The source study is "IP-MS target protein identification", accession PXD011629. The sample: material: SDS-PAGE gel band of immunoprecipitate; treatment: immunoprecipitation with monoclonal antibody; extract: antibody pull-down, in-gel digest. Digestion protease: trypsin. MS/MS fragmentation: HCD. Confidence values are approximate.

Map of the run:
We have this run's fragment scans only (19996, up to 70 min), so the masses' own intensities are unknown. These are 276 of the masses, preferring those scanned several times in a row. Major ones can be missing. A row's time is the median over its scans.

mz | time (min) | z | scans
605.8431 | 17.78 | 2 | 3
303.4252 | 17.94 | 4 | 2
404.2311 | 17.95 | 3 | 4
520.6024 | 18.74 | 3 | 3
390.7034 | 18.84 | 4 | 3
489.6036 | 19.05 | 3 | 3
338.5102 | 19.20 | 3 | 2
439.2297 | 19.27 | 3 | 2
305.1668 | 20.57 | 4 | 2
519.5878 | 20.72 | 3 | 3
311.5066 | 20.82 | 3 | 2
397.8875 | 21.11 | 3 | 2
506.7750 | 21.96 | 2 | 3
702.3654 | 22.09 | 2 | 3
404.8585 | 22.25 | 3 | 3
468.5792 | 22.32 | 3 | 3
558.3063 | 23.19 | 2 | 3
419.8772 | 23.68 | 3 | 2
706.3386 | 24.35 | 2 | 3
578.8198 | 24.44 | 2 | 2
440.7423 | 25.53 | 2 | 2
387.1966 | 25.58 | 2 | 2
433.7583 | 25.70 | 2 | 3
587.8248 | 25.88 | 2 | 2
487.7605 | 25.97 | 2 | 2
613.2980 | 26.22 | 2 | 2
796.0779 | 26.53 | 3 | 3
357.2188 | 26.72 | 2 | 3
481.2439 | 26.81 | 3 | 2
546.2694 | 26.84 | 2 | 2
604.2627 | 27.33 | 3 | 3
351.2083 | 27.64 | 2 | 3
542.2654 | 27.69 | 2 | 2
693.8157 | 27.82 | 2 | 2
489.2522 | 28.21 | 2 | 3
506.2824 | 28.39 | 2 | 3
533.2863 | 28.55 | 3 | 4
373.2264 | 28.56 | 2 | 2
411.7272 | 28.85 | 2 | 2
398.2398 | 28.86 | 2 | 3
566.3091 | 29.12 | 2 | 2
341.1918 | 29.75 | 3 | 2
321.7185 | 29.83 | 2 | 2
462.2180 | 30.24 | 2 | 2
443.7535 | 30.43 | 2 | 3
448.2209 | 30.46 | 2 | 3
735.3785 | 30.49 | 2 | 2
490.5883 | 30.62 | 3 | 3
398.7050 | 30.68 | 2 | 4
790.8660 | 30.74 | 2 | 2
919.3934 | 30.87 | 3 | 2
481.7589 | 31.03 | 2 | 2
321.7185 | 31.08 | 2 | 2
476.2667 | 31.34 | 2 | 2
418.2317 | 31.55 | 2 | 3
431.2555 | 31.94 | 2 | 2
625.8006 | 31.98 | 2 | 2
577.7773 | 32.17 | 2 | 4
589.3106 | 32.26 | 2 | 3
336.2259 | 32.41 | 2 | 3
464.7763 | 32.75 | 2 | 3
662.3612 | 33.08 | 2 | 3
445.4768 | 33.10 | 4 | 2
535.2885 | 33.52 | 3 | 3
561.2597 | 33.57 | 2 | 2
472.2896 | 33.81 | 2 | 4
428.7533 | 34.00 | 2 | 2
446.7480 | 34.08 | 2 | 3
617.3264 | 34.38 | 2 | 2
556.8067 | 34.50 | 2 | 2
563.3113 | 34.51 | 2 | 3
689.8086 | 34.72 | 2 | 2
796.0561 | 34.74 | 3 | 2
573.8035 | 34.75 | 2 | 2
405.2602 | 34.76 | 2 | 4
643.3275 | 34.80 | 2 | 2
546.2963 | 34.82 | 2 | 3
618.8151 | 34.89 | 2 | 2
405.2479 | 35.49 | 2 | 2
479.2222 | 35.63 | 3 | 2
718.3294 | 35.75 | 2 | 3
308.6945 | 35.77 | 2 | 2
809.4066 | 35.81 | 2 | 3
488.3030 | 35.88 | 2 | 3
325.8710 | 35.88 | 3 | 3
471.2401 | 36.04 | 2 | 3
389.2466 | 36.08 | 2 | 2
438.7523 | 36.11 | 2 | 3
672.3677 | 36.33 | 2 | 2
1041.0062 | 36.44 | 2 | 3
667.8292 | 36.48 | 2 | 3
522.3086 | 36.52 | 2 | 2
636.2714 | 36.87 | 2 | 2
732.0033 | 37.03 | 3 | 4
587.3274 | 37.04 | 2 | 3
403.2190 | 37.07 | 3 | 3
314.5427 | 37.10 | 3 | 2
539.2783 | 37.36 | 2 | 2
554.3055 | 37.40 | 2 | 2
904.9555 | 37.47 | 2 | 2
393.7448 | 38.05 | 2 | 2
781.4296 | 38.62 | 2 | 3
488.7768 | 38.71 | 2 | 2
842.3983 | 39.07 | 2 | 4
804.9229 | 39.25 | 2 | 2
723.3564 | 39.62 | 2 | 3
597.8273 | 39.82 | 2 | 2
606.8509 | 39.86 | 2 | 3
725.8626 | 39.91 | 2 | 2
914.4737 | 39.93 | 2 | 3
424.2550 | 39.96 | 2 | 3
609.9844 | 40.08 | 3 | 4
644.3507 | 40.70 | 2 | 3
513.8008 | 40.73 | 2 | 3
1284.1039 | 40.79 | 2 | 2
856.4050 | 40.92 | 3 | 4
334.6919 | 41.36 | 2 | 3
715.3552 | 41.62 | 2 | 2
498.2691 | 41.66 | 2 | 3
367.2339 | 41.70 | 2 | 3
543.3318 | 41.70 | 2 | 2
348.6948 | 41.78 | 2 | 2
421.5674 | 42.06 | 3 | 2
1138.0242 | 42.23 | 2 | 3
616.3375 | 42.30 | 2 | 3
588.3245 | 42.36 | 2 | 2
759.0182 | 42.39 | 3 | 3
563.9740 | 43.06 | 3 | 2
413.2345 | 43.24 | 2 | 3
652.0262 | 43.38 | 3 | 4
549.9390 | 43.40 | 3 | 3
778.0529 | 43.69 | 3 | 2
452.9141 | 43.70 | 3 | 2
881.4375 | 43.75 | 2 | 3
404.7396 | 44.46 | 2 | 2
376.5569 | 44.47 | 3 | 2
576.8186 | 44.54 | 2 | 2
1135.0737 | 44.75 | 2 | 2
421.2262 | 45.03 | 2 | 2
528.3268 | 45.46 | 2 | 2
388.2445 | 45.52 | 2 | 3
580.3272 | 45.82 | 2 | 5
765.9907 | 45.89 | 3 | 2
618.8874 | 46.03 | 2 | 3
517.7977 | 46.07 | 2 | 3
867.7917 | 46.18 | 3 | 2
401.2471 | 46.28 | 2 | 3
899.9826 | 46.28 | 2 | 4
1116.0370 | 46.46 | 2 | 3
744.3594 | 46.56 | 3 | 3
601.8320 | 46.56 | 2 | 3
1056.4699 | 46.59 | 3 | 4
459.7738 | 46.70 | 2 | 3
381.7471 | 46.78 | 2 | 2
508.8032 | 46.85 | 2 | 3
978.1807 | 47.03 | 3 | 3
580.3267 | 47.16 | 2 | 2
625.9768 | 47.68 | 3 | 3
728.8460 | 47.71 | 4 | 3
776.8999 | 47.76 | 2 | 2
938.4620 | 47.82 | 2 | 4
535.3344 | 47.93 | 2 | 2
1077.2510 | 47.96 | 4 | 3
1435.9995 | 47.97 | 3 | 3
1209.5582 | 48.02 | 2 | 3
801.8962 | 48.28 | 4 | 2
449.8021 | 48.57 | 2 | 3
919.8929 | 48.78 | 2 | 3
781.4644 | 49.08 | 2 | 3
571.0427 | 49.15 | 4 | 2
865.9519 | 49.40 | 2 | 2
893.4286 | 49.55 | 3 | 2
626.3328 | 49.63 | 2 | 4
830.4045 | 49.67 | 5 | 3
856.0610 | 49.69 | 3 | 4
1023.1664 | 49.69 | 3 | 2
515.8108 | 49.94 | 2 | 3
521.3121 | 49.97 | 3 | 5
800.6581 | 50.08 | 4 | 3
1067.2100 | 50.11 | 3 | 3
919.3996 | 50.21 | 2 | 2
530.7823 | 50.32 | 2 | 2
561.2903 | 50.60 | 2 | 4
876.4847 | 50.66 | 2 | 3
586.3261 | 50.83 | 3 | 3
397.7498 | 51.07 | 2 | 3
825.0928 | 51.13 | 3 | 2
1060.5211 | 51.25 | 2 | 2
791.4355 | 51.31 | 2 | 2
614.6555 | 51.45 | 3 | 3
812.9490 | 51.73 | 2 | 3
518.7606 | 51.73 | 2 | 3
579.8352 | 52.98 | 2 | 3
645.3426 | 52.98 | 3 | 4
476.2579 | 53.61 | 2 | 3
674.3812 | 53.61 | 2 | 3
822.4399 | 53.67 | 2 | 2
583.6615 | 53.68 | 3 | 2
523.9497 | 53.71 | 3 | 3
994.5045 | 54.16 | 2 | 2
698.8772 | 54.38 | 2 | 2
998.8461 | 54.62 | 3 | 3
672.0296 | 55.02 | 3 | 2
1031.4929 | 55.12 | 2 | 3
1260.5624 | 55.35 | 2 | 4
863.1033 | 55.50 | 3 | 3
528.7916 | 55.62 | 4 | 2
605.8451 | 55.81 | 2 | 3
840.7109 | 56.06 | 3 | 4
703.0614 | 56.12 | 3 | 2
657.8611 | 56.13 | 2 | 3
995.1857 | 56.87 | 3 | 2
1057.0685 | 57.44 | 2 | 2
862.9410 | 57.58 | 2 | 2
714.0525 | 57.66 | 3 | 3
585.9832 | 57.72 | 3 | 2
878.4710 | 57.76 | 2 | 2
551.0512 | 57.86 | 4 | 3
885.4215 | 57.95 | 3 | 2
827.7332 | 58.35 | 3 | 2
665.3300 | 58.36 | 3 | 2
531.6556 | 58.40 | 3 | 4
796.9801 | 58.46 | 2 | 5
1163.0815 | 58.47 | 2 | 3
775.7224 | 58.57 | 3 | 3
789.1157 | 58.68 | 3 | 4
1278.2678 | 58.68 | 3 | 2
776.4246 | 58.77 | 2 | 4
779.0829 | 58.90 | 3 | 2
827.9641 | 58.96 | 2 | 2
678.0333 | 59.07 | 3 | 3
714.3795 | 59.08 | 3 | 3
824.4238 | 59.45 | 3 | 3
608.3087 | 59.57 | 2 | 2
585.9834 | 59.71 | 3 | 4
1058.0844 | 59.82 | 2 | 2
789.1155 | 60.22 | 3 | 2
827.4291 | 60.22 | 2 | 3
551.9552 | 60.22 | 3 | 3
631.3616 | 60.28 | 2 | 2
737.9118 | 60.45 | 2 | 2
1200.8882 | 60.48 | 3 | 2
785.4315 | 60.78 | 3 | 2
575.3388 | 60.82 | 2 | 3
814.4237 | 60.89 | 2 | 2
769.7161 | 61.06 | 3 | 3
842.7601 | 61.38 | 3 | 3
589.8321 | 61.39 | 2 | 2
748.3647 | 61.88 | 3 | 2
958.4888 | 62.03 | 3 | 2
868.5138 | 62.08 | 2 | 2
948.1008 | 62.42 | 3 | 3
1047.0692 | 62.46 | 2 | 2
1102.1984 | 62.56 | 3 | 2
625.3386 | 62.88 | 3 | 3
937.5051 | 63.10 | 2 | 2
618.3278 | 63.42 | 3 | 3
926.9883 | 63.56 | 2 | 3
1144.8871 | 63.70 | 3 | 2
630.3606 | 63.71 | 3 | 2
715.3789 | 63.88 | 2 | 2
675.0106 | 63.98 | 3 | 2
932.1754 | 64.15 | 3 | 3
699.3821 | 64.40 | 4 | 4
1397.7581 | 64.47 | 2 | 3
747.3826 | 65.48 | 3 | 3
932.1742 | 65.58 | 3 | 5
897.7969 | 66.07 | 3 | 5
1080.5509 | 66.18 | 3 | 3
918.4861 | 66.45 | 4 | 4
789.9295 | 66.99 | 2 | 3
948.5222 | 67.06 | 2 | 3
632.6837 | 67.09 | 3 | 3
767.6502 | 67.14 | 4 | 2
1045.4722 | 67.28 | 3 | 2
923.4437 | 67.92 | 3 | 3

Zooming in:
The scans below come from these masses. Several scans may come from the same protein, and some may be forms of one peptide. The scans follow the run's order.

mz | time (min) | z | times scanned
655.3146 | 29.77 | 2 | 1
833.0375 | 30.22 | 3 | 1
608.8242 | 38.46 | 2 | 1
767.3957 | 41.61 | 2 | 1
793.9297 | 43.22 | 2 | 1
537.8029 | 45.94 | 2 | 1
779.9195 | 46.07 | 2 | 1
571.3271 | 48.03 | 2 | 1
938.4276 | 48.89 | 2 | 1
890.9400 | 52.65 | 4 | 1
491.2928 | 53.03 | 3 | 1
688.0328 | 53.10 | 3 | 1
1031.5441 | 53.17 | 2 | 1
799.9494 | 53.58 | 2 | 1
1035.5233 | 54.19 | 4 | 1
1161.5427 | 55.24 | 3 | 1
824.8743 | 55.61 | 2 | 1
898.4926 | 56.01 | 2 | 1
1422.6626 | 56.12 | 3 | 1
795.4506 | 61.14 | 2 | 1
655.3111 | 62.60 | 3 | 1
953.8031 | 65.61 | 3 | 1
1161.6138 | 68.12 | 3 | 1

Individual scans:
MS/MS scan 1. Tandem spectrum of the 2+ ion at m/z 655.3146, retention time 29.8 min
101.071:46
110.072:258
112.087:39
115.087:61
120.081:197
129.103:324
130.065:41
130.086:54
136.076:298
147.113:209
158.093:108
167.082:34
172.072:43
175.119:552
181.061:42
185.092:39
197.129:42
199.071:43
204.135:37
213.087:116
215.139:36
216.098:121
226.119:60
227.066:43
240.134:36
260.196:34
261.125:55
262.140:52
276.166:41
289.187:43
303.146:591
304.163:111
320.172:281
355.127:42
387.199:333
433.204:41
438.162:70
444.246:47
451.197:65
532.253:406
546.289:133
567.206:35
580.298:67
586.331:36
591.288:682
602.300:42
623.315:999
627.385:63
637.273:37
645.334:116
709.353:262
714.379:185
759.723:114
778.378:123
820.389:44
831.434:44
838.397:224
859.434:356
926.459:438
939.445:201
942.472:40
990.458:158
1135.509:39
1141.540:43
Peptide: YRPDLVDM[+15.9949]ER 0.99
From: Microtubule-actin cross-linking factor 1, isoforms 1/2/3/4/5 (MACF1, Q9UPN3, Homo sapiens)
Matched peaks:
m/z 175.119: y1+
m/z 304.163: y2+
m/z 451.197: y3+
m/z 778.378: y6+
m/z 990.458: y8+
m/z 320.172: b2+
m/z 532.253: b4+
m/z 645.334: b5+
m/z 859.434: b7+
m/z 1135.509: b9+
m/z 158.093: y1-NH3+
m/z 387.199: y3-CH4SO+
m/z 714.379: y6-CH4SO+
m/z 926.459: y8-CH4SO+
m/z 303.146: b2-NH3+
m/z 942.472: b8-CH4SO+
m/z 831.434: a7+
m/z 623.315: precursor-CH4SO++
m/z 112.087: immonium R-NH3
m/z 136.076: immonium Y
Probable co-eluting peptide: EDQTEYLEER/2 at m/z 656.29, with y3+ 433.204, y4+ 546.289, y5+ 709.353, y6+ 838.397, y7+ 939.445

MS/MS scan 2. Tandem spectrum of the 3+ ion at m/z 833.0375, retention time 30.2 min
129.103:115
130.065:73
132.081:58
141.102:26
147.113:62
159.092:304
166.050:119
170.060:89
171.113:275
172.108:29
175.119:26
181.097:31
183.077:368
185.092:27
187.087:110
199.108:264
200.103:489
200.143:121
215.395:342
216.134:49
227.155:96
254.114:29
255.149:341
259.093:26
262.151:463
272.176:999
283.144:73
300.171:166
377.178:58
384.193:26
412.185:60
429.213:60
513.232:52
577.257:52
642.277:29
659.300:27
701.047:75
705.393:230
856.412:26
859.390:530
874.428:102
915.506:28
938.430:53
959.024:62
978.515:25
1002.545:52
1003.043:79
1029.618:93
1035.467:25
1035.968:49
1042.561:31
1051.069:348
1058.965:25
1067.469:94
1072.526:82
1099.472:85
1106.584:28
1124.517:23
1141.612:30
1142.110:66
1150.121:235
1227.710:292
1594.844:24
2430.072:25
Peptide: WIEETTAQQEM[+15.9949]M[+15.9949]KPGQAEDSR 0.90
From: Microtubule-actin cross-linking factor 1, isoforms 1/2/3/4/5 (MACF1, Q9UPN3, Homo sapiens)
Matched peaks:
m/z 175.119: y1+
m/z 262.151: y2+
m/z 377.178: y3+
m/z 577.257: y5+
m/z 859.390: y8+
m/z 1099.472: y19++
m/z 300.171: b2+
m/z 429.213: b3+
m/z 659.300: b5+
m/z 1067.469: y19-CH4SO++
m/z 272.176: a2+
m/z 159.092: immonium W

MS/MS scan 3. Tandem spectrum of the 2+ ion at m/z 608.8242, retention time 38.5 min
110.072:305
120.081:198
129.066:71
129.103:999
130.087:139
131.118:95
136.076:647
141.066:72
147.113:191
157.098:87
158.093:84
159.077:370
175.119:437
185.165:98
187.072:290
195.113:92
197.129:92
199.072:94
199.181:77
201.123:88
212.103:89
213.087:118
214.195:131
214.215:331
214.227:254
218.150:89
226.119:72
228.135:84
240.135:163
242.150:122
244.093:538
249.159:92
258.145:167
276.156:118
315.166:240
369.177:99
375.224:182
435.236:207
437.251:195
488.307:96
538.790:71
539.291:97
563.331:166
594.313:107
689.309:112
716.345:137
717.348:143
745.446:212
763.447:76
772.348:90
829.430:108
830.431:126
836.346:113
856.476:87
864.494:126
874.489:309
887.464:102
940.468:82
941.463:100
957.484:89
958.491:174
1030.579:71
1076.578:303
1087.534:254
Peptide: no reliable match

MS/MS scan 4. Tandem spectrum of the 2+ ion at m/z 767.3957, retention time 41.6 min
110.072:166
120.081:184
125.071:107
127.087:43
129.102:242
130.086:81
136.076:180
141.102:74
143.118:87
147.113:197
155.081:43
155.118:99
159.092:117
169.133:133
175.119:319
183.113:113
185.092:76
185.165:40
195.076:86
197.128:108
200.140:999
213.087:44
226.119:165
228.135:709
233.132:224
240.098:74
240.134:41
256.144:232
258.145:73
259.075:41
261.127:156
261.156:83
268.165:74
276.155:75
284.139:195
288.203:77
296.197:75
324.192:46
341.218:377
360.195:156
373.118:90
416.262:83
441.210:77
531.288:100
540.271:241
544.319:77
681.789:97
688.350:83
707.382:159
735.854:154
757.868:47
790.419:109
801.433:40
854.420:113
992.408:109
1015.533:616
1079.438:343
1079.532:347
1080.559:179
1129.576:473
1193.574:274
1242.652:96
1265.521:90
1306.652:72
Peptide: NLINPQM[+15.9949]YQQLR 0.99
From: Microtubule-actin cross-linking factor 1, isoforms 1/2/3/4/5 (MACF1, Q9UPN3, Homo sapiens)
Matched peaks:
m/z 175.119: y1+
m/z 288.203: y2+
m/z 416.262: y3+
m/z 544.319: y4+
m/z 707.382: y5+
m/z 854.420: y6+
m/z 1079.532: y8+
m/z 540.271: y8++
m/z 1193.574: y9+
m/z 1306.652: y10+
m/z 228.135: b2+
m/z 341.218: b3+
m/z 790.419: y6-CH4SO+
m/z 1015.533: y8-CH4SO+
m/z 1129.576: y9-CH4SO+
m/z 1242.652: y10-CH4SO+
m/z 324.192: b3-NH3+
m/z 200.140: a2+
m/z 136.076: immonium Y

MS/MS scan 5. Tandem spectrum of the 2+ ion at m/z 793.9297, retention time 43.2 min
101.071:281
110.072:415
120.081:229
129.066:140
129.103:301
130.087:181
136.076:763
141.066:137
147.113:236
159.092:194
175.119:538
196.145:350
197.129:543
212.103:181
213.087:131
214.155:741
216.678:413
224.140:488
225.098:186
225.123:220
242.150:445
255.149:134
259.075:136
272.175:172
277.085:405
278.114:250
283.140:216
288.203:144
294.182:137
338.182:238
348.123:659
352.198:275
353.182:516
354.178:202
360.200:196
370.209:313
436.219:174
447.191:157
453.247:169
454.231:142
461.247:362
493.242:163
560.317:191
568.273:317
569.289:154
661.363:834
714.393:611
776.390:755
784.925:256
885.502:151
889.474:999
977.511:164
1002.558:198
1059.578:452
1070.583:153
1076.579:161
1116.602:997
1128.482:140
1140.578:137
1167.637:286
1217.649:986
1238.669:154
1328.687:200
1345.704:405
Peptide: QLQTGGIIDTVTGQR 0.99
From: Microtubule-actin cross-linking factor 1, isoforms 1/2/3/4/5 (MACF1, Q9UPN3, Homo sapiens)
Matched peaks:
m/z 175.119: y1+
m/z 360.200: y3+
m/z 461.247: y4+
m/z 560.317: y5+
m/z 661.363: y6+
m/z 776.390: y7+
m/z 889.474: y8+
m/z 1002.558: y9+
m/z 1059.578: y10+
m/z 1116.602: y11+
m/z 1217.649: y12+
m/z 1345.704: y13+
m/z 242.150: b2+
m/z 370.209: b3+
m/z 1328.687: y13-NH3+
m/z 224.140: b2-H2O+
m/z 225.123: b2-NH3+
m/z 352.198: b3-H2O+
m/z 353.182: b3-NH3+
m/z 453.247: b4-H2O+
m/z 454.231: b4-NH3+
m/z 568.273: b6-NH3+
m/z 101.071: a1+
m/z 214.155: a2+
m/z 784.925: precursor-H2O++

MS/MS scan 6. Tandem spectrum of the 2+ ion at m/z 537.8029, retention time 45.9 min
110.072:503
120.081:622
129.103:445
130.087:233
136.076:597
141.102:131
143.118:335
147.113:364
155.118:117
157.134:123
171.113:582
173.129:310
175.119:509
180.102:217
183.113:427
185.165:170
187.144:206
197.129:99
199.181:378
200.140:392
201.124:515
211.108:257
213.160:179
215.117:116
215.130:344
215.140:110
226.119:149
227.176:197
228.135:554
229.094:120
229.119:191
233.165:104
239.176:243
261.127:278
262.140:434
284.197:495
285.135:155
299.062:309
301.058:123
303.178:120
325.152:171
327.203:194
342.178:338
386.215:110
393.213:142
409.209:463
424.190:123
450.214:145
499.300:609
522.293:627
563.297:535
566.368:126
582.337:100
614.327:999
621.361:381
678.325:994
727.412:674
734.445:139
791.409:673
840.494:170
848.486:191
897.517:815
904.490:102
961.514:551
Peptide: IGLLDLM[+15.9949]QR 0.99
From: Microtubule-actin cross-linking factor 1, isoforms 1/2/3/4/5 (MACF1, Q9UPN3, Homo sapiens)
Matched peaks:
m/z 175.119: y1+
m/z 303.178: y2+
m/z 450.214: y3+
m/z 563.297: y4+
m/z 678.325: y5+
m/z 791.409: y6+
m/z 904.490: y7+
m/z 961.514: y8+
m/z 171.113: b2+
m/z 284.197: b3+
m/z 386.215: y3-CH4SO+
m/z 499.300: y4-CH4SO+
m/z 614.327: y5-CH4SO+
m/z 727.412: y6-CH4SO+
m/z 840.494: y7-CH4SO+
m/z 897.517: y8-CH4SO+
m/z 143.118: a2+

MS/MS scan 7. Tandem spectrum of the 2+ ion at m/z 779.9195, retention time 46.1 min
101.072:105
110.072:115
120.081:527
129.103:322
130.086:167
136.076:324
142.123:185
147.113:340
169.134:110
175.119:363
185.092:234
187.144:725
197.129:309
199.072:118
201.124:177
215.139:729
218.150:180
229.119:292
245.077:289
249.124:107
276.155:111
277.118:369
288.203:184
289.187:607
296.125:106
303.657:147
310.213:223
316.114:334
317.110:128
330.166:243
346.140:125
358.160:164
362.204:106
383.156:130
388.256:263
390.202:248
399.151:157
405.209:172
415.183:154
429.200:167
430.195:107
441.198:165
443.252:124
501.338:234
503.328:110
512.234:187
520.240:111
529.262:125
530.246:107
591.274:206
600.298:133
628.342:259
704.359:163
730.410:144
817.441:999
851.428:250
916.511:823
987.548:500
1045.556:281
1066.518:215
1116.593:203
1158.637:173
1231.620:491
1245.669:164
Peptide: LTIDEAVSNDLVAAK 0.99
From: Microtubule-actin cross-linking factor 1, isoforms 1/2/3/4/5 (MACF1, Q9UPN3, Homo sapiens)
Matched peaks:
m/z 147.113: y1+
m/z 218.150: y2+
m/z 289.187: y3+
m/z 388.256: y4+
m/z 501.338: y5+
m/z 730.410: y7+
m/z 817.441: y8+
m/z 916.511: y9+
m/z 987.548: y10+
m/z 1116.593: y11+
m/z 1231.620: y12+
m/z 215.139: b2+
m/z 443.252: b4+
m/z 129.103: y1-H2O+
m/z 130.086: y1-NH3+
m/z 201.124: y2-NH3+
m/z 197.129: b2-H2O+
m/z 310.213: b3-H2O+
m/z 187.144: a2+
m/z 229.119: internal ID
m/z 245.077: internal DE
m/z 316.114: internal DEA
m/z 317.110: internal SND
m/z 330.166: internal TID
m/z 358.160: internal IDE
m/z 415.183: internal DEAV
m/z 429.200: internal IDEA
m/z 430.195: internal SNDL

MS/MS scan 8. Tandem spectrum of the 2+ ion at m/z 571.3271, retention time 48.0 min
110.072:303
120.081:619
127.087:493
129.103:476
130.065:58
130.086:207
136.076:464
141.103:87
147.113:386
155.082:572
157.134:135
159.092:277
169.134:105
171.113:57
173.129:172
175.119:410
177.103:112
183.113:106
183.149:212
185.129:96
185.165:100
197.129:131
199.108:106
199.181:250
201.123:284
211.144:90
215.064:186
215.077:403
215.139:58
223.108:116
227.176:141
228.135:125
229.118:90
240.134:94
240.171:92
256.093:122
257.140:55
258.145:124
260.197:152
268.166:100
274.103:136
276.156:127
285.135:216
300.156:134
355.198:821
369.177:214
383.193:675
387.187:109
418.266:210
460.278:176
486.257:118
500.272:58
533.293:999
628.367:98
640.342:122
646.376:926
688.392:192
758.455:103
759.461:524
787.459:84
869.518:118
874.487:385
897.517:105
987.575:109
Peptide: GPLSVVEAIEK 0.99
From: Microtubule-actin cross-linking factor 1, isoforms 1/2/3/4/5 (MACF1, Q9UPN3, Homo sapiens)
Matched peaks:
m/z 147.113: y1+
m/z 276.156: y2+
m/z 460.278: y4+
m/z 688.392: y6+
m/z 787.459: y7+
m/z 874.487: y8+
m/z 987.575: y9+
m/z 155.082: b2+
m/z 268.166: b3+
m/z 355.198: b4+
m/z 129.103: y1-H2O+
m/z 130.086: y1-NH3+
m/z 258.145: y2-H2O+
m/z 127.087: a2+
m/z 240.171: a3+
m/z 300.156: internal VEA

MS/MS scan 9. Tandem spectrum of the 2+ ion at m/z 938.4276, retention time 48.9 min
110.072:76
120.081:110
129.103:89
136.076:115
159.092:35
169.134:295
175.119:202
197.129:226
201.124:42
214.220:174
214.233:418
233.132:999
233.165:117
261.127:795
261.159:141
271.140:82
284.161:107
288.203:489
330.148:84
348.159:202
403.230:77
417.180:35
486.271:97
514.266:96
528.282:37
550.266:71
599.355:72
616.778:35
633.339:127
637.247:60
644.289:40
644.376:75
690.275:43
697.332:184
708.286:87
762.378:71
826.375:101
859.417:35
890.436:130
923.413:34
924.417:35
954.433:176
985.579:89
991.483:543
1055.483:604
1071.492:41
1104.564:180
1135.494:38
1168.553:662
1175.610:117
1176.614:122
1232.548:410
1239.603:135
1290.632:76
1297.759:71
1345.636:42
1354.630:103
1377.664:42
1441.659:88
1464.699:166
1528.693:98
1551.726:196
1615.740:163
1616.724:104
Peptide: M[+15.9949]LSSSDAITQEFM[+15.9949]DLR 0.99
From: Microtubule-actin cross-linking factor 1, isoforms 1/2/3/4/5 (MACF1, Q9UPN3, Homo sapiens)
Matched peaks:
m/z 175.119: y1+
m/z 288.203: y2+
m/z 403.230: y3+
m/z 550.266: y4+
m/z 697.332: y5+
m/z 826.375: y6+
m/z 954.433: y7+
m/z 1055.483: y8+
m/z 1239.603: y10+
m/z 1354.630: y11+
m/z 1441.659: y12+
m/z 1528.693: y13+
m/z 261.127: b2+
m/z 348.159: b3+
m/z 637.247: b6+
m/z 708.286: b7+
m/z 633.339: y5-CH4SO+
m/z 762.378: y6-CH4SO+
m/z 890.436: y7-CH4SO+
m/z 991.483: y8-CH4SO+
m/z 1104.564: y9-CH4SO+
m/z 1175.610: y10-CH4SO+
m/z 1290.632: y11-CH4SO+
m/z 1377.664: y12-CH4SO+
m/z 1464.699: y13-CH4SO+
m/z 1551.726: y14-CH4SO+
m/z 197.129: b2-CH4SO+
m/z 284.161: b3-CH4SO+
m/z 330.148: b3-H2O+
m/z 417.180: b4-H2O+
m/z 644.289: b7-CH4SO+
m/z 690.275: b7-H2O+
m/z 233.132: a2+
m/z 201.124: internal LS
m/z 120.081: immonium F
m/z 1176.614: y10-CH4SO+ M+1
Probable co-eluting peptide: LFVGNLPPDITEEEM[+15.9949]R/2 at m/z 938.46, with b2+ 261.159, b6+ 644.376, y7+ 923.413, y9+ 1135.494, y10+ 1232.548, y11+ 1345.636

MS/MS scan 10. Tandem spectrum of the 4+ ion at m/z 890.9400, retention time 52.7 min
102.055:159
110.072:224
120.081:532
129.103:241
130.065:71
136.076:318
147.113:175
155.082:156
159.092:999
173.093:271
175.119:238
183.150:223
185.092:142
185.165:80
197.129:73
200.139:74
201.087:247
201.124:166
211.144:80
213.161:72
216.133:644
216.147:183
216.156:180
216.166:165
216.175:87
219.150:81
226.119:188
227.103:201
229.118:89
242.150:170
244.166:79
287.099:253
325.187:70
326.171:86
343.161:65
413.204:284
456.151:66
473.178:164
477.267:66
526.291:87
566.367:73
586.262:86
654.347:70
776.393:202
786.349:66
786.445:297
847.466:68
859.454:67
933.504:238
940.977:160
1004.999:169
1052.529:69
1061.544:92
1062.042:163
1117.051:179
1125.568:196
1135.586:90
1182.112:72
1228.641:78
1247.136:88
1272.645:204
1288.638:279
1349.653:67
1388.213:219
Peptide: AEWGNDLPSVELQLETQQHIHTSVEELGSSVK 0.90
From: Microtubule-actin cross-linking factor 1, isoforms 1/2/3/4/5 (MACF1, Q9UPN3, Homo sapiens)
Matched peaks:
m/z 147.113: y1+
m/z 477.267: y5+
m/z 1135.586: y11+
m/z 1272.645: y12+
m/z 1004.999: y18++
m/z 1061.544: y19++
m/z 1125.568: y20++
m/z 1182.112: y21++
m/z 1388.213: y25++
m/z 201.087: b2+
m/z 786.349: b7+
m/z 129.103: y1-H2O+
m/z 1052.529: y19-H2O++
m/z 1117.051: y20-NH3++
m/z 173.093: a2+
m/z 287.099: internal GND
m/z 326.171: internal DLP
m/z 343.161: internal NDL
m/z 413.204: internal DLPS
m/z 473.178: internal WGND
m/z 526.291: internal PSVEL
m/z 654.347: internal PSVELQ
m/z 102.055: immonium E
m/z 110.072: immonium H
m/z 159.092: immonium W
m/z 1062.042: y19++ M+1

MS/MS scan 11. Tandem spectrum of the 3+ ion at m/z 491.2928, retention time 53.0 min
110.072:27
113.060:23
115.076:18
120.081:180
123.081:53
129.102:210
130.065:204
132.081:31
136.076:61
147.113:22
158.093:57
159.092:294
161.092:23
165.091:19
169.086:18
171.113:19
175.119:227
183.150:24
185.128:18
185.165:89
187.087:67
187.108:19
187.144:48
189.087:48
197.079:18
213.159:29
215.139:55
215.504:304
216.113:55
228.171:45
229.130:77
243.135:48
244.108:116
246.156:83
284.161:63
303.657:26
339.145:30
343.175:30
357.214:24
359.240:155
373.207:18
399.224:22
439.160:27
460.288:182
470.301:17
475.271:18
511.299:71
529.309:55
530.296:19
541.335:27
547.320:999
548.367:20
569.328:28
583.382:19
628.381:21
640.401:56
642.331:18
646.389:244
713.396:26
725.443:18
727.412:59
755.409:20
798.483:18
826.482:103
Peptide: VKELLGWVSTLAR 0.99
From: Microtubule-actin cross-linking factor 1, isoforms 1/2/3/4/5 (MACF1, Q9UPN3, Homo sapiens)
Matched peaks:
m/z 175.119: y1+
m/z 246.156: y2+
m/z 359.240: y3+
m/z 460.288: y4+
m/z 547.320: y5+
m/z 646.389: y6+
m/z 228.171: b2+
m/z 357.214: b3+
m/z 470.301: b4+
m/z 583.382: b5+
m/z 640.401: b6+
m/z 826.482: b7+
m/z 158.093: y1-NH3+
m/z 229.130: y2-NH3+
m/z 529.309: y5-H2O+
m/z 530.296: y5-NH3+
m/z 628.381: y6-H2O+
m/z 798.483: a7+
m/z 161.092: internal ST-CO
m/z 171.113: internal LG
m/z 185.128: internal LA
m/z 187.108: internal VS
m/z 187.144: internal TL-CO
m/z 189.087: internal ST
m/z 215.139: internal TL
m/z 216.113: internal GW-CO
m/z 243.135: internal EL
m/z 244.108: internal GW
m/z 343.175: internal GWV
m/z 373.207: internal STLA
m/z 159.092: immonium W

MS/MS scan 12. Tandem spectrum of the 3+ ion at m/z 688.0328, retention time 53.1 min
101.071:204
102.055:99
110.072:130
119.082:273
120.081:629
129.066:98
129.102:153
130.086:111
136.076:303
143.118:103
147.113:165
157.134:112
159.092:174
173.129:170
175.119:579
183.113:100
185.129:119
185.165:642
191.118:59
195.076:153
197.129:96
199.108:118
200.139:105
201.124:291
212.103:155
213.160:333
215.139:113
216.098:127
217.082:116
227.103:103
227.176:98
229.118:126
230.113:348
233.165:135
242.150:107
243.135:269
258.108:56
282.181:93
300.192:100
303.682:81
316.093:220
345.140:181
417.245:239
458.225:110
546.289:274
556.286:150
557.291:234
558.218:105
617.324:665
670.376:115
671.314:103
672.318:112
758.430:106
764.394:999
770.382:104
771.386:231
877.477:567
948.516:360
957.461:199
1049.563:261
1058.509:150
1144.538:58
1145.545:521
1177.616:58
Peptide: VLSEQLSQQTALFAEIER 0.99
From: Microtubule-actin cross-linking factor 1, isoforms 1/2/3/4/5 (MACF1, Q9UPN3, Homo sapiens)
Matched peaks:
m/z 175.119: y1+
m/z 417.245: y3+
m/z 546.289: y4+
m/z 617.324: y5+
m/z 764.394: y6+
m/z 877.477: y7+
m/z 948.516: y8+
m/z 1049.563: y9+
m/z 1177.616: y10+
m/z 213.160: b2+
m/z 300.192: b3+
m/z 557.291: b5+
m/z 670.376: b6+
m/z 282.181: b3-H2O+
m/z 185.165: a2+
m/z 157.134: internal AL-CO
m/z 173.129: internal LS-CO
m/z 183.113: internal LS-H2O
m/z 185.129: internal AL
m/z 201.124: internal LS
m/z 212.103: internal QT-H2O
m/z 215.139: internal EI-CO
m/z 216.098: internal SQ
m/z 217.082: internal SE
m/z 230.113: internal QT
m/z 242.150: internal QL
m/z 243.135: internal EI
m/z 258.108: internal EQ
m/z 345.140: internal SEQ
m/z 458.225: internal LSEQ
m/z 101.071: immonium Q
m/z 102.055: immonium E
m/z 120.081: immonium F

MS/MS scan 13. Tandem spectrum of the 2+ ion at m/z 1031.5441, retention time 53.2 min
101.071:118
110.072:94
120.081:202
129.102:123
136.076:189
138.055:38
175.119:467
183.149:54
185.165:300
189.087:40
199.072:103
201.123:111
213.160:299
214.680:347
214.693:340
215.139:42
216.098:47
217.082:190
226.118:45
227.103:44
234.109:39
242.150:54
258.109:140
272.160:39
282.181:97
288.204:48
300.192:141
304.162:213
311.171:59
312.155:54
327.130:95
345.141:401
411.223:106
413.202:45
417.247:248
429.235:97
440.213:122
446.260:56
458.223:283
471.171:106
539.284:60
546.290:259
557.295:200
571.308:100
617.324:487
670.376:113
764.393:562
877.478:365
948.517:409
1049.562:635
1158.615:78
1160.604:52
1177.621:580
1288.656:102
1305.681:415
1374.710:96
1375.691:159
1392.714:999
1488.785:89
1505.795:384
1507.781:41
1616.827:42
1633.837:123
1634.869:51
The same neutral mass as scan 12, in a different charge state and at about the same time. Shared peaks include scan 12's y3+, y4+, y5+, y6+, y7+, y8+, y9+ and y10+.
Peptide: VLSEQLSQQTALFAEIER 0.99
From: Microtubule-actin cross-linking factor 1, isoforms 1/2/3/4/5 (MACF1, Q9UPN3, Homo sapiens)
Matched peaks:
m/z 175.119: y1+
m/z 304.162: y2+
m/z 417.247: y3+
m/z 546.290: y4+
m/z 617.324: y5+
m/z 764.393: y6+
m/z 877.478: y7+
m/z 948.517: y8+
m/z 1049.562: y9+
m/z 1177.621: y10+
m/z 1305.681: y11+
m/z 1392.714: y12+
m/z 1505.795: y13+
m/z 213.160: b2+
m/z 300.192: b3+
m/z 429.235: b4+
m/z 557.295: b5+
m/z 670.376: b6+
m/z 1160.604: y10-NH3+
m/z 1288.656: y11-NH3+
m/z 1374.710: y12-H2O+
m/z 1375.691: y12-NH3+
m/z 1616.827: y14-NH3+
m/z 282.181: b3-H2O+
m/z 411.223: b4-H2O+
m/z 539.284: b5-H2O+
m/z 185.165: a2+
m/z 189.087: internal SE-CO
m/z 199.072: internal SE-H2O
m/z 201.123: internal LS
m/z 216.098: internal SQ
m/z 217.082: internal SE
m/z 242.150: internal QL
m/z 258.109: internal EQ
m/z 327.130: internal SEQ-H2O
m/z 345.141: internal SEQ
m/z 458.223: internal LSEQ
m/z 101.071: immonium Q
m/z 120.081: immonium F

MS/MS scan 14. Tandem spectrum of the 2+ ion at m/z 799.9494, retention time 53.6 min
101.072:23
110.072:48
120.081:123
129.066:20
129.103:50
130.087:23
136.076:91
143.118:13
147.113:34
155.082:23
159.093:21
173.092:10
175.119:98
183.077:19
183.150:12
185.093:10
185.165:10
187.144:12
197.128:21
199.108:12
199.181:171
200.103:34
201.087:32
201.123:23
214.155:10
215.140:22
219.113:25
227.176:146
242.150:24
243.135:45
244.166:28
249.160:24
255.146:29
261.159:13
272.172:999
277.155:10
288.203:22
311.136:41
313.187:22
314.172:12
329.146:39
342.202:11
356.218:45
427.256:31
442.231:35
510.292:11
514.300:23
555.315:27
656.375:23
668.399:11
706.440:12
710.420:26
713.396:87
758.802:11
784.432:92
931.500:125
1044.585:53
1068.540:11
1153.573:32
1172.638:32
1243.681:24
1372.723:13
Peptide: LLEAQLFAGGIVDPR 0.99
From: Microtubule-actin cross-linking factor 1, isoforms 1/2/3/4/5 (MACF1, Q9UPN3, Homo sapiens)
Matched peaks:
m/z 175.119: y1+
m/z 272.172: y2+
m/z 656.375: y6+
m/z 713.396: y7+
m/z 784.432: y8+
m/z 931.500: y9+
m/z 1044.585: y10+
m/z 1172.638: y11+
m/z 1243.681: y12+
m/z 1372.723: y13+
m/z 227.176: b2+
m/z 356.218: b3+
m/z 427.256: b4+
m/z 555.315: b5+
m/z 668.399: b6+
m/z 255.146: y2-NH3+
m/z 199.181: a2+
m/z 129.066: internal AG
m/z 173.092: internal EA-CO
m/z 183.077: internal EA-H2O
m/z 200.103: internal AQ
m/z 201.087: internal EA
m/z 214.155: internal QL-CO
m/z 215.140: internal LE-CO
m/z 219.113: internal FA
m/z 242.150: internal QL
m/z 243.135: internal LE
m/z 261.159: internal LF
m/z 311.136: internal EAQ-H2O
m/z 313.187: internal AQL
m/z 314.172: internal LEA
m/z 329.146: internal EAQ
m/z 442.231: internal LEAQ
m/z 101.072: immonium Q
m/z 120.081: immonium F

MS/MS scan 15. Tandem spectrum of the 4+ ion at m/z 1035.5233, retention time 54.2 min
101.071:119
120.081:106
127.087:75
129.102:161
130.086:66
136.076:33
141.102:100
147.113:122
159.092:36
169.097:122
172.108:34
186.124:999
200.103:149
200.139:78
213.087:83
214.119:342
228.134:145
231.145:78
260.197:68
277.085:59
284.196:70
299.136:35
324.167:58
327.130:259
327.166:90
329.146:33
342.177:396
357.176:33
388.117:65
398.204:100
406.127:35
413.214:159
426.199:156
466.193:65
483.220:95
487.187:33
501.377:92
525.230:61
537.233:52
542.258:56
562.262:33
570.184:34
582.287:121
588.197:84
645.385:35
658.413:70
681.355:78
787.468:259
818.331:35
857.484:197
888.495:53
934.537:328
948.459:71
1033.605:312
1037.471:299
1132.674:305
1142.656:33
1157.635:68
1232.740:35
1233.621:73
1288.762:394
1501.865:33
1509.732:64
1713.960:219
Peptide: NVQAEEM[+15.9949]VEFSSGLKGM[+15.9949]SLNLEPDNVGVVVFGNDKLIK 0.90
From: ATP synthase F(1) complex subunit alpha, mitochondrial (ATP5F1A, P25705, Homo sapiens)
Matched peaks:
m/z 147.113: y1+
m/z 260.197: y2+
m/z 501.377: y4+
m/z 787.468: y7+
m/z 934.537: y8+
m/z 1033.605: y9+
m/z 1132.674: y10+
m/z 1288.762: y12+
m/z 1501.865: y14+
m/z 1713.960: y16+
m/z 857.484: y16++
m/z 214.119: b2+
m/z 342.177: b3+
m/z 413.214: b4+
m/z 542.258: b5+
m/z 818.331: b7+
m/z 129.102: y1-H2O+
m/z 130.086: y1-NH3+
m/z 324.167: b3-H2O+
m/z 525.230: b5-NH3+
m/z 186.124: a2+
m/z 172.108: internal QA-CO
m/z 200.103: internal QA
m/z 200.139: internal VQ-CO
m/z 213.087: internal PD
m/z 228.134: internal VQ
m/z 277.085: internal EM[+15.9949]
m/z 327.130: internal PDN
m/z 329.146: internal QAE
m/z 357.176: internal NLE
m/z 388.117: internal EEM[+15.9949]-H2O
m/z 406.127: internal EEM[+15.9949]
m/z 426.199: internal PDNV
m/z 483.220: internal PDNVG
m/z 582.287: internal PDNVGV
m/z 101.071: immonium Q
m/z 120.081: immonium F

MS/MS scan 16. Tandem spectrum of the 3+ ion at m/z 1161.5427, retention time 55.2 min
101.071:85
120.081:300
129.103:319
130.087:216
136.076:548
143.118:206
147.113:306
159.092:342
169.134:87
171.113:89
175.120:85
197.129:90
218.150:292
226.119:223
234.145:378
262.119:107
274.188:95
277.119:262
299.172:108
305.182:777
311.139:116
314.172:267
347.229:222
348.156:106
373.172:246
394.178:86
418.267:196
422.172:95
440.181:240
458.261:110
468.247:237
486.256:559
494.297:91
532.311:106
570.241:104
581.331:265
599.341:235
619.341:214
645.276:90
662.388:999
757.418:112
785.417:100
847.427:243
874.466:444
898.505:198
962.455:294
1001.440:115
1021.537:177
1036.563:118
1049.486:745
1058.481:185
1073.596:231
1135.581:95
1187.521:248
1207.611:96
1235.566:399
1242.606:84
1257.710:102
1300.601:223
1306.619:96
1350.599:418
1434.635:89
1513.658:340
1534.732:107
Peptide: ATAELIWLNEKEEEELAYDWSDNNSNISAK 0.99
From: Microtubule-actin cross-linking factor 1, isoforms 1/2/3/4/5 (MACF1, Q9UPN3, Homo sapiens)
Matched peaks:
m/z 147.113: y1+
m/z 218.150: y2+
m/z 305.182: y3+
m/z 418.267: y4+
m/z 532.311: y5+
m/z 619.341: y6+
m/z 847.427: y8+
m/z 962.455: y9+
m/z 1049.486: y10+
m/z 1235.566: y11+
m/z 1350.599: y12+
m/z 1513.658: y13+
m/z 373.172: b4+
m/z 486.256: b5+
m/z 599.341: b6+
m/z 785.417: b7+
m/z 898.505: b8+
m/z 129.103: y1-H2O+
m/z 130.087: y1-NH3+
m/z 226.119: b3-H2O+
m/z 468.247: b5-H2O+
m/z 581.331: b6-H2O+
m/z 458.261: a5+
m/z 314.172: internal AEL
m/z 136.076: immonium Y
m/z 159.092: immonium W

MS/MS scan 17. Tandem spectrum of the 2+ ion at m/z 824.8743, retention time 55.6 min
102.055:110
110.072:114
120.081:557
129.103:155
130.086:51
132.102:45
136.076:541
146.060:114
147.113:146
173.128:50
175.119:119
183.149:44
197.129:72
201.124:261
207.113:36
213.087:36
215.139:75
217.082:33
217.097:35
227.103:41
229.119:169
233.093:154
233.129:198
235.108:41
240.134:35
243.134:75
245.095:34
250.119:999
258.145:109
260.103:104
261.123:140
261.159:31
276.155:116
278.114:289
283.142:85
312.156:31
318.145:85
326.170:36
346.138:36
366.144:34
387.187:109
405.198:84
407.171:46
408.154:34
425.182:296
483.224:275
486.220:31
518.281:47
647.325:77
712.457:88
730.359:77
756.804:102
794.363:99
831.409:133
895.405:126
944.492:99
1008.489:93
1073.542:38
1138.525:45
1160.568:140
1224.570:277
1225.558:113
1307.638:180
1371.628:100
Peptide: NYFSELTM[+15.9949]ELEEK 0.99
From: Microtubule-actin cross-linking factor 1, isoforms 1/2/3/4/5 (MACF1, Q9UPN3, Homo sapiens)
Matched peaks:
m/z 147.113: y1+
m/z 276.155: y2+
m/z 405.198: y3+
m/z 518.281: y4+
m/z 647.325: y5+
m/z 794.363: y6+
m/z 895.405: y7+
m/z 1008.489: y8+
m/z 1224.570: y10+
m/z 1371.628: y11+
m/z 278.114: b2+
m/z 425.182: b3+
m/z 129.103: y1-H2O+
m/z 130.086: y1-NH3+
m/z 258.145: y2-H2O+
m/z 387.187: y3-H2O+
m/z 730.359: y6-CH4SO+
m/z 831.409: y7-CH4SO+
m/z 944.492: y8-CH4SO+
m/z 1073.542: y9-CH4SO+
m/z 1160.568: y10-CH4SO+
m/z 1307.638: y11-CH4SO+
m/z 260.103: b2-H2O+
m/z 407.171: b3-H2O+
m/z 408.154: b3-NH3+
m/z 250.119: a2+
m/z 197.129: internal LT-H2O
m/z 207.113: internal FS-CO
m/z 215.139: internal LT
m/z 217.082: internal SE
m/z 217.097: internal FS-H2O
m/z 235.108: internal FS
m/z 243.134: internal EL
m/z 102.055: immonium E
m/z 120.081: immonium F
m/z 136.076: immonium Y

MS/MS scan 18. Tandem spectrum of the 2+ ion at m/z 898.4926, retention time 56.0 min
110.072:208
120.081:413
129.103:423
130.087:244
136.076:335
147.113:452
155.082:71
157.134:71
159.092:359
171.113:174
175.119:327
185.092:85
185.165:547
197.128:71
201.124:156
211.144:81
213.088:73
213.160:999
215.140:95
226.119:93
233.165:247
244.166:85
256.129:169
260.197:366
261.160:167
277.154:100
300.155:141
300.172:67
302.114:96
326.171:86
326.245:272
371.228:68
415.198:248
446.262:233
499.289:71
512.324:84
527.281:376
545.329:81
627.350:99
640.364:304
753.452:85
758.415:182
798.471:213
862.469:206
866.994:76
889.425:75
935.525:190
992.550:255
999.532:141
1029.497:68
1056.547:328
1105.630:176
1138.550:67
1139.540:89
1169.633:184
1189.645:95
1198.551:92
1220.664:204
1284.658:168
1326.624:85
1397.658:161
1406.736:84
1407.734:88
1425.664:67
Peptide: VLLWDIGHGLM[+15.9949]VGELK 0.99
From: Transcription initiation factor TFIID subunit 5 (TAF5, Q15542, Homo sapiens)
Matched peaks:
m/z 147.113: y1+
m/z 260.197: y2+
m/z 446.262: y4+
m/z 545.329: y5+
m/z 862.469: y8+
m/z 999.532: y9+
m/z 1056.547: y10+
m/z 1169.633: y11+
m/z 1284.658: y12+
m/z 213.160: b2+
m/z 326.245: b3+
m/z 512.324: b4+
m/z 627.350: b5+
m/z 1407.734: b13+
m/z 129.103: y1-H2O+
m/z 130.087: y1-NH3+
m/z 371.228: y3-H2O+
m/z 798.471: y8-CH4SO+
m/z 935.525: y9-CH4SO+
m/z 992.550: y10-CH4SO+
m/z 1105.630: y11-CH4SO+
m/z 1220.664: y12-CH4SO+
m/z 1406.736: y13-CH4SO+
m/z 185.165: a2+
m/z 171.113: internal IG
m/z 300.155: internal GEL
m/z 300.172: internal LW
m/z 302.114: internal WD
m/z 415.198: internal LWD
m/z 110.072: immonium H
m/z 159.092: immonium W

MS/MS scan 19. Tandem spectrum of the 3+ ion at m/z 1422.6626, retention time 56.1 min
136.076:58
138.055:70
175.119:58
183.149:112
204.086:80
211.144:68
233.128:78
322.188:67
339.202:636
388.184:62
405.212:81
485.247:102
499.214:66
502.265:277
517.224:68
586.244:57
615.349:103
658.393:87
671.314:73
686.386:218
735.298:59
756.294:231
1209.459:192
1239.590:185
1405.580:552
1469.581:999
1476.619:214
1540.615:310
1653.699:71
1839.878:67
Peptide: LTDADAM[+15.9949]KYTIVVSATASDAAPLQYLAPYSGC[+57.0215]SM[+15.9949]GEYFR 0.60
From: ATP synthase F(1) complex subunit alpha, mitochondrial (ATP5F1A, P25705, Homo sapiens), if the peptide is right
Matched peaks:
m/z 175.119: y1+
m/z 322.188: y2+
m/z 485.247: y3+
m/z 671.314: y5+
m/z 1209.459: y10+
m/z 1469.581: y12+
m/z 735.298: y12++
m/z 1540.615: y13+
m/z 1653.699: y14+
m/z 1239.590: b11+
m/z 1405.580: y12-CH4SO+
m/z 1476.619: y13-CH4SO+
m/z 183.149: internal PL-CO
m/z 211.144: internal PL
m/z 339.202: internal PLQ
m/z 405.212: internal LQY
m/z 502.265: internal PLQY
m/z 615.349: internal PLQYL
m/z 686.386: internal PLQYLA
m/z 136.076: immonium Y

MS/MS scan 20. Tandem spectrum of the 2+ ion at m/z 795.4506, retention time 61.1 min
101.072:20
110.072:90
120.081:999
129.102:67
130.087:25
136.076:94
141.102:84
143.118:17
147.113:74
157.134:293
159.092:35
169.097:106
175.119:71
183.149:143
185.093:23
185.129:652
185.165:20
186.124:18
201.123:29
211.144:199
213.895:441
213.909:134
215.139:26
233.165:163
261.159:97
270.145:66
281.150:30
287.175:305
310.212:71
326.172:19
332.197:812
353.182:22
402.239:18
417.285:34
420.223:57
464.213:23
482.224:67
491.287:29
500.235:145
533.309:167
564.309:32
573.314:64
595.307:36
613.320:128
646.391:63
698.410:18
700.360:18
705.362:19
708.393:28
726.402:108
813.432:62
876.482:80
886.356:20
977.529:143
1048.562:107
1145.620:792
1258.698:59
Peptide: ALFLPATTEILSWK 0.99
From: Microtubule-actin cross-linking factor 1, isoforms 1/2/3/4/5 (MACF1, Q9UPN3, Homo sapiens)
Matched peaks:
m/z 147.113: y1+
m/z 420.223: y3+
m/z 533.309: y4+
m/z 646.391: y5+
m/z 876.482: y7+
m/z 977.529: y8+
m/z 1048.562: y9+
m/z 1145.620: y10+
m/z 573.314: y10++
m/z 1258.698: y11+
m/z 185.129: b2+
m/z 332.197: b3+
m/z 129.102: y1-H2O+
m/z 130.087: y1-NH3+
m/z 564.309: y10-H2O++
m/z 157.134: a2+
m/z 141.102: internal PA-CO
m/z 169.097: internal PA
m/z 183.149: internal LP-CO
m/z 201.123: internal LS
m/z 211.144: internal LP
m/z 233.165: internal LF-CO
m/z 261.159: internal LF
m/z 270.145: internal PAT
m/z 500.235: internal PATTE
m/z 613.320: internal PATTEI
m/z 120.081: immonium F
m/z 159.092: immonium W

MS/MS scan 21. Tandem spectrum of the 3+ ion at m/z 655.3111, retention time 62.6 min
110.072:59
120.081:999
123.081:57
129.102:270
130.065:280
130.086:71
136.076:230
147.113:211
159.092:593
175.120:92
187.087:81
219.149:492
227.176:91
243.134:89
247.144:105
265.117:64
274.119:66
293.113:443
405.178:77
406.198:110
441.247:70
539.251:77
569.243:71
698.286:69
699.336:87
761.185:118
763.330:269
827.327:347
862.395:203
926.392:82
Peptide: FVYELLSWVEEM[+15.9949]QM[+15.9949]K 0.99
From: Microtubule-actin cross-linking factor 1, isoforms 1/2/3/4/5 (MACF1, Q9UPN3, Homo sapiens)
Matched peaks:
m/z 147.113: y1+
m/z 569.243: y4+
m/z 698.286: y5+
m/z 827.327: y6+
m/z 926.392: y7+
m/z 247.144: b2+
m/z 539.251: b4+
m/z 129.102: y1-H2O+
m/z 130.086: y1-NH3+
m/z 405.178: y3-NH3+
m/z 763.330: y6-CH4SO+
m/z 862.395: y7-CH4SO+
m/z 219.149: a2+
m/z 227.176: internal LL
m/z 243.134: internal EL
m/z 265.117: internal YE-CO
m/z 274.119: internal SW
m/z 293.113: internal YE
m/z 406.198: internal YEL
m/z 120.081: immonium F
m/z 136.076: immonium Y
m/z 159.092: immonium W

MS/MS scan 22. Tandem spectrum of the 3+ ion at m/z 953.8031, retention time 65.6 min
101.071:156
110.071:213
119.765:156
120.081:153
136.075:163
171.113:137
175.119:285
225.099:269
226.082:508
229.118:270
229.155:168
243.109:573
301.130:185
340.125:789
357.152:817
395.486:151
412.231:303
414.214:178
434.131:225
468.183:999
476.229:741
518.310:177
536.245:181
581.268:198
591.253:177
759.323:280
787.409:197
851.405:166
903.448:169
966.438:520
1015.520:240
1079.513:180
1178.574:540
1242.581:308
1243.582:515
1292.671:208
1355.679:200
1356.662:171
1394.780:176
Peptide: QNNQIWNIVQEHLYIDIFDGM[+15.9949]PR 0.90
From: Transcription initiation factor TFIID subunit 5 (TAF5, Q15542, Homo sapiens)
Matched peaks:
m/z 175.119: y1+
m/z 476.229: y4+
m/z 591.253: y5+
m/z 851.405: y7+
m/z 966.438: y8+
m/z 1079.513: y9+
m/z 1242.581: y10+
m/z 1355.679: y11+
m/z 243.109: b2+
m/z 357.152: b3+
m/z 412.231: y4-CH4SO+
m/z 787.409: y7-CH4SO+
m/z 1015.520: y9-CH4SO+
m/z 225.099: b2-H2O+
m/z 226.082: b2-NH3+
m/z 340.125: b3-NH3+
m/z 468.183: b4-NH3+
m/z 581.268: b5-NH3+
m/z 101.071: a1+
m/z 229.118: internal ID
m/z 301.130: internal WN
m/z 414.214: internal IWN
m/z 110.071: immonium H
m/z 120.081: immonium F
m/z 136.075: immonium Y

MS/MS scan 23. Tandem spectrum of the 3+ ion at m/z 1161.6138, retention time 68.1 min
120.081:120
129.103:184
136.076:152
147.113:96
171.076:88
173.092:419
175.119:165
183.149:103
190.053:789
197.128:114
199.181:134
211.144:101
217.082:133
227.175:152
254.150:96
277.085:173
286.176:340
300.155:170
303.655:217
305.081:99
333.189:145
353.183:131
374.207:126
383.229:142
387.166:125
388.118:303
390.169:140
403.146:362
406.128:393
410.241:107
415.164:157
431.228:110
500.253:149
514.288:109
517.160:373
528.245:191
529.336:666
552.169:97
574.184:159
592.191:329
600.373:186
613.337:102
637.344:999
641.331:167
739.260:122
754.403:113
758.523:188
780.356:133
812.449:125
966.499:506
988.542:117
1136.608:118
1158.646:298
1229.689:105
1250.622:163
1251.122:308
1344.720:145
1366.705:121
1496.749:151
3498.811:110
Peptide: unknown

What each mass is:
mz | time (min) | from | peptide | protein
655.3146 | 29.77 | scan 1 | YRPDLVDM[+15.9949]ER | MACF1
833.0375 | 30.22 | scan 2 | WIEETTAQQEM[+15.9949]M[+15.9949]KPGQAEDSR | MACF1
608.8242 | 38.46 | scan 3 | unknown | -
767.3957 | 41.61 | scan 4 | NLINPQM[+15.9949]YQQLR | MACF1
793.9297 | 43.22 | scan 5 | QLQTGGIIDTVTGQR | MACF1
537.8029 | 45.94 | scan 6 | IGLLDLM[+15.9949]QR | MACF1
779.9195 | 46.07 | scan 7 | LTIDEAVSNDLVAAK | MACF1
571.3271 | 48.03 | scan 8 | GPLSVVEAIEK | MACF1
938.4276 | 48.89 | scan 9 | M[+15.9949]LSSSDAITQEFM[+15.9949]DLR | MACF1
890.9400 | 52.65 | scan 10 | AEWGNDLPSVELQLETQQHIHTSVEELGSSVK | MACF1
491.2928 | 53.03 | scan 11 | VKELLGWVSTLAR | MACF1
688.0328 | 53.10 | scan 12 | VLSEQLSQQTALFAEIER | MACF1
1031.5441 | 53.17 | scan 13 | VLSEQLSQQTALFAEIER | MACF1
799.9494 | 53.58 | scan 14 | LLEAQLFAGGIVDPR | MACF1
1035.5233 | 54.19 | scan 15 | NVQAEEM[+15.9949]VEFSSGLKGM[+15.9949]SLNLEPDNVGVVVFGNDKLIK | ATP5F1A
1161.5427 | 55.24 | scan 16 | ATAELIWLNEKEEEELAYDWSDNNSNISAK | MACF1
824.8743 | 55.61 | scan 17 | NYFSELTM[+15.9949]ELEEK | MACF1
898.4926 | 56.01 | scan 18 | VLLWDIGHGLM[+15.9949]VGELK | TAF5
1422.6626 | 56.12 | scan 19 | LTDADAM[+15.9949]KYTIVVSATASDAAPLQYLAPYSGC[+57.0215]SM[+15.9949]GEYFR (uncertain) | ATP5F1A, if the peptide is right
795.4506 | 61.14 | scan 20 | ALFLPATTEILSWK | MACF1
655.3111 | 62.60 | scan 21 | FVYELLSWVEEM[+15.9949]QM[+15.9949]K | MACF1
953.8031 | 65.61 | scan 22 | QNNQIWNIVQEHLYIDIFDGM[+15.9949]PR | TAF5
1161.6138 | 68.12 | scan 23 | unknown | -

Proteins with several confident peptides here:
- Scans 1, 2, 4, 5, 6, 7, 8, 9, 10, 11, 12, 13, 14, 16, 17, 20 and 21: 16 peptides of Microtubule-actin cross-linking factor 1, isoforms 1/2/3/4/5 (MACF1, Q9UPN3, Homo sapiens). These scans cover residues 236-245, 588-602, 606-637, 689-718, 720-732, 1290-1328, 1374-1389, 1431-1443, 1607-1618, 1635-1645, 1713-1721, 1770-1784, 1812-1841 and 1893-1906 of its 7388 residues.
- Scans 18 and 22: 2 peptides of Transcription initiation factor TFIID subunit 5 (TAF5, Q15542, Homo sapiens). These scans cover residues 325-347 and 693-708 of its 800 residues.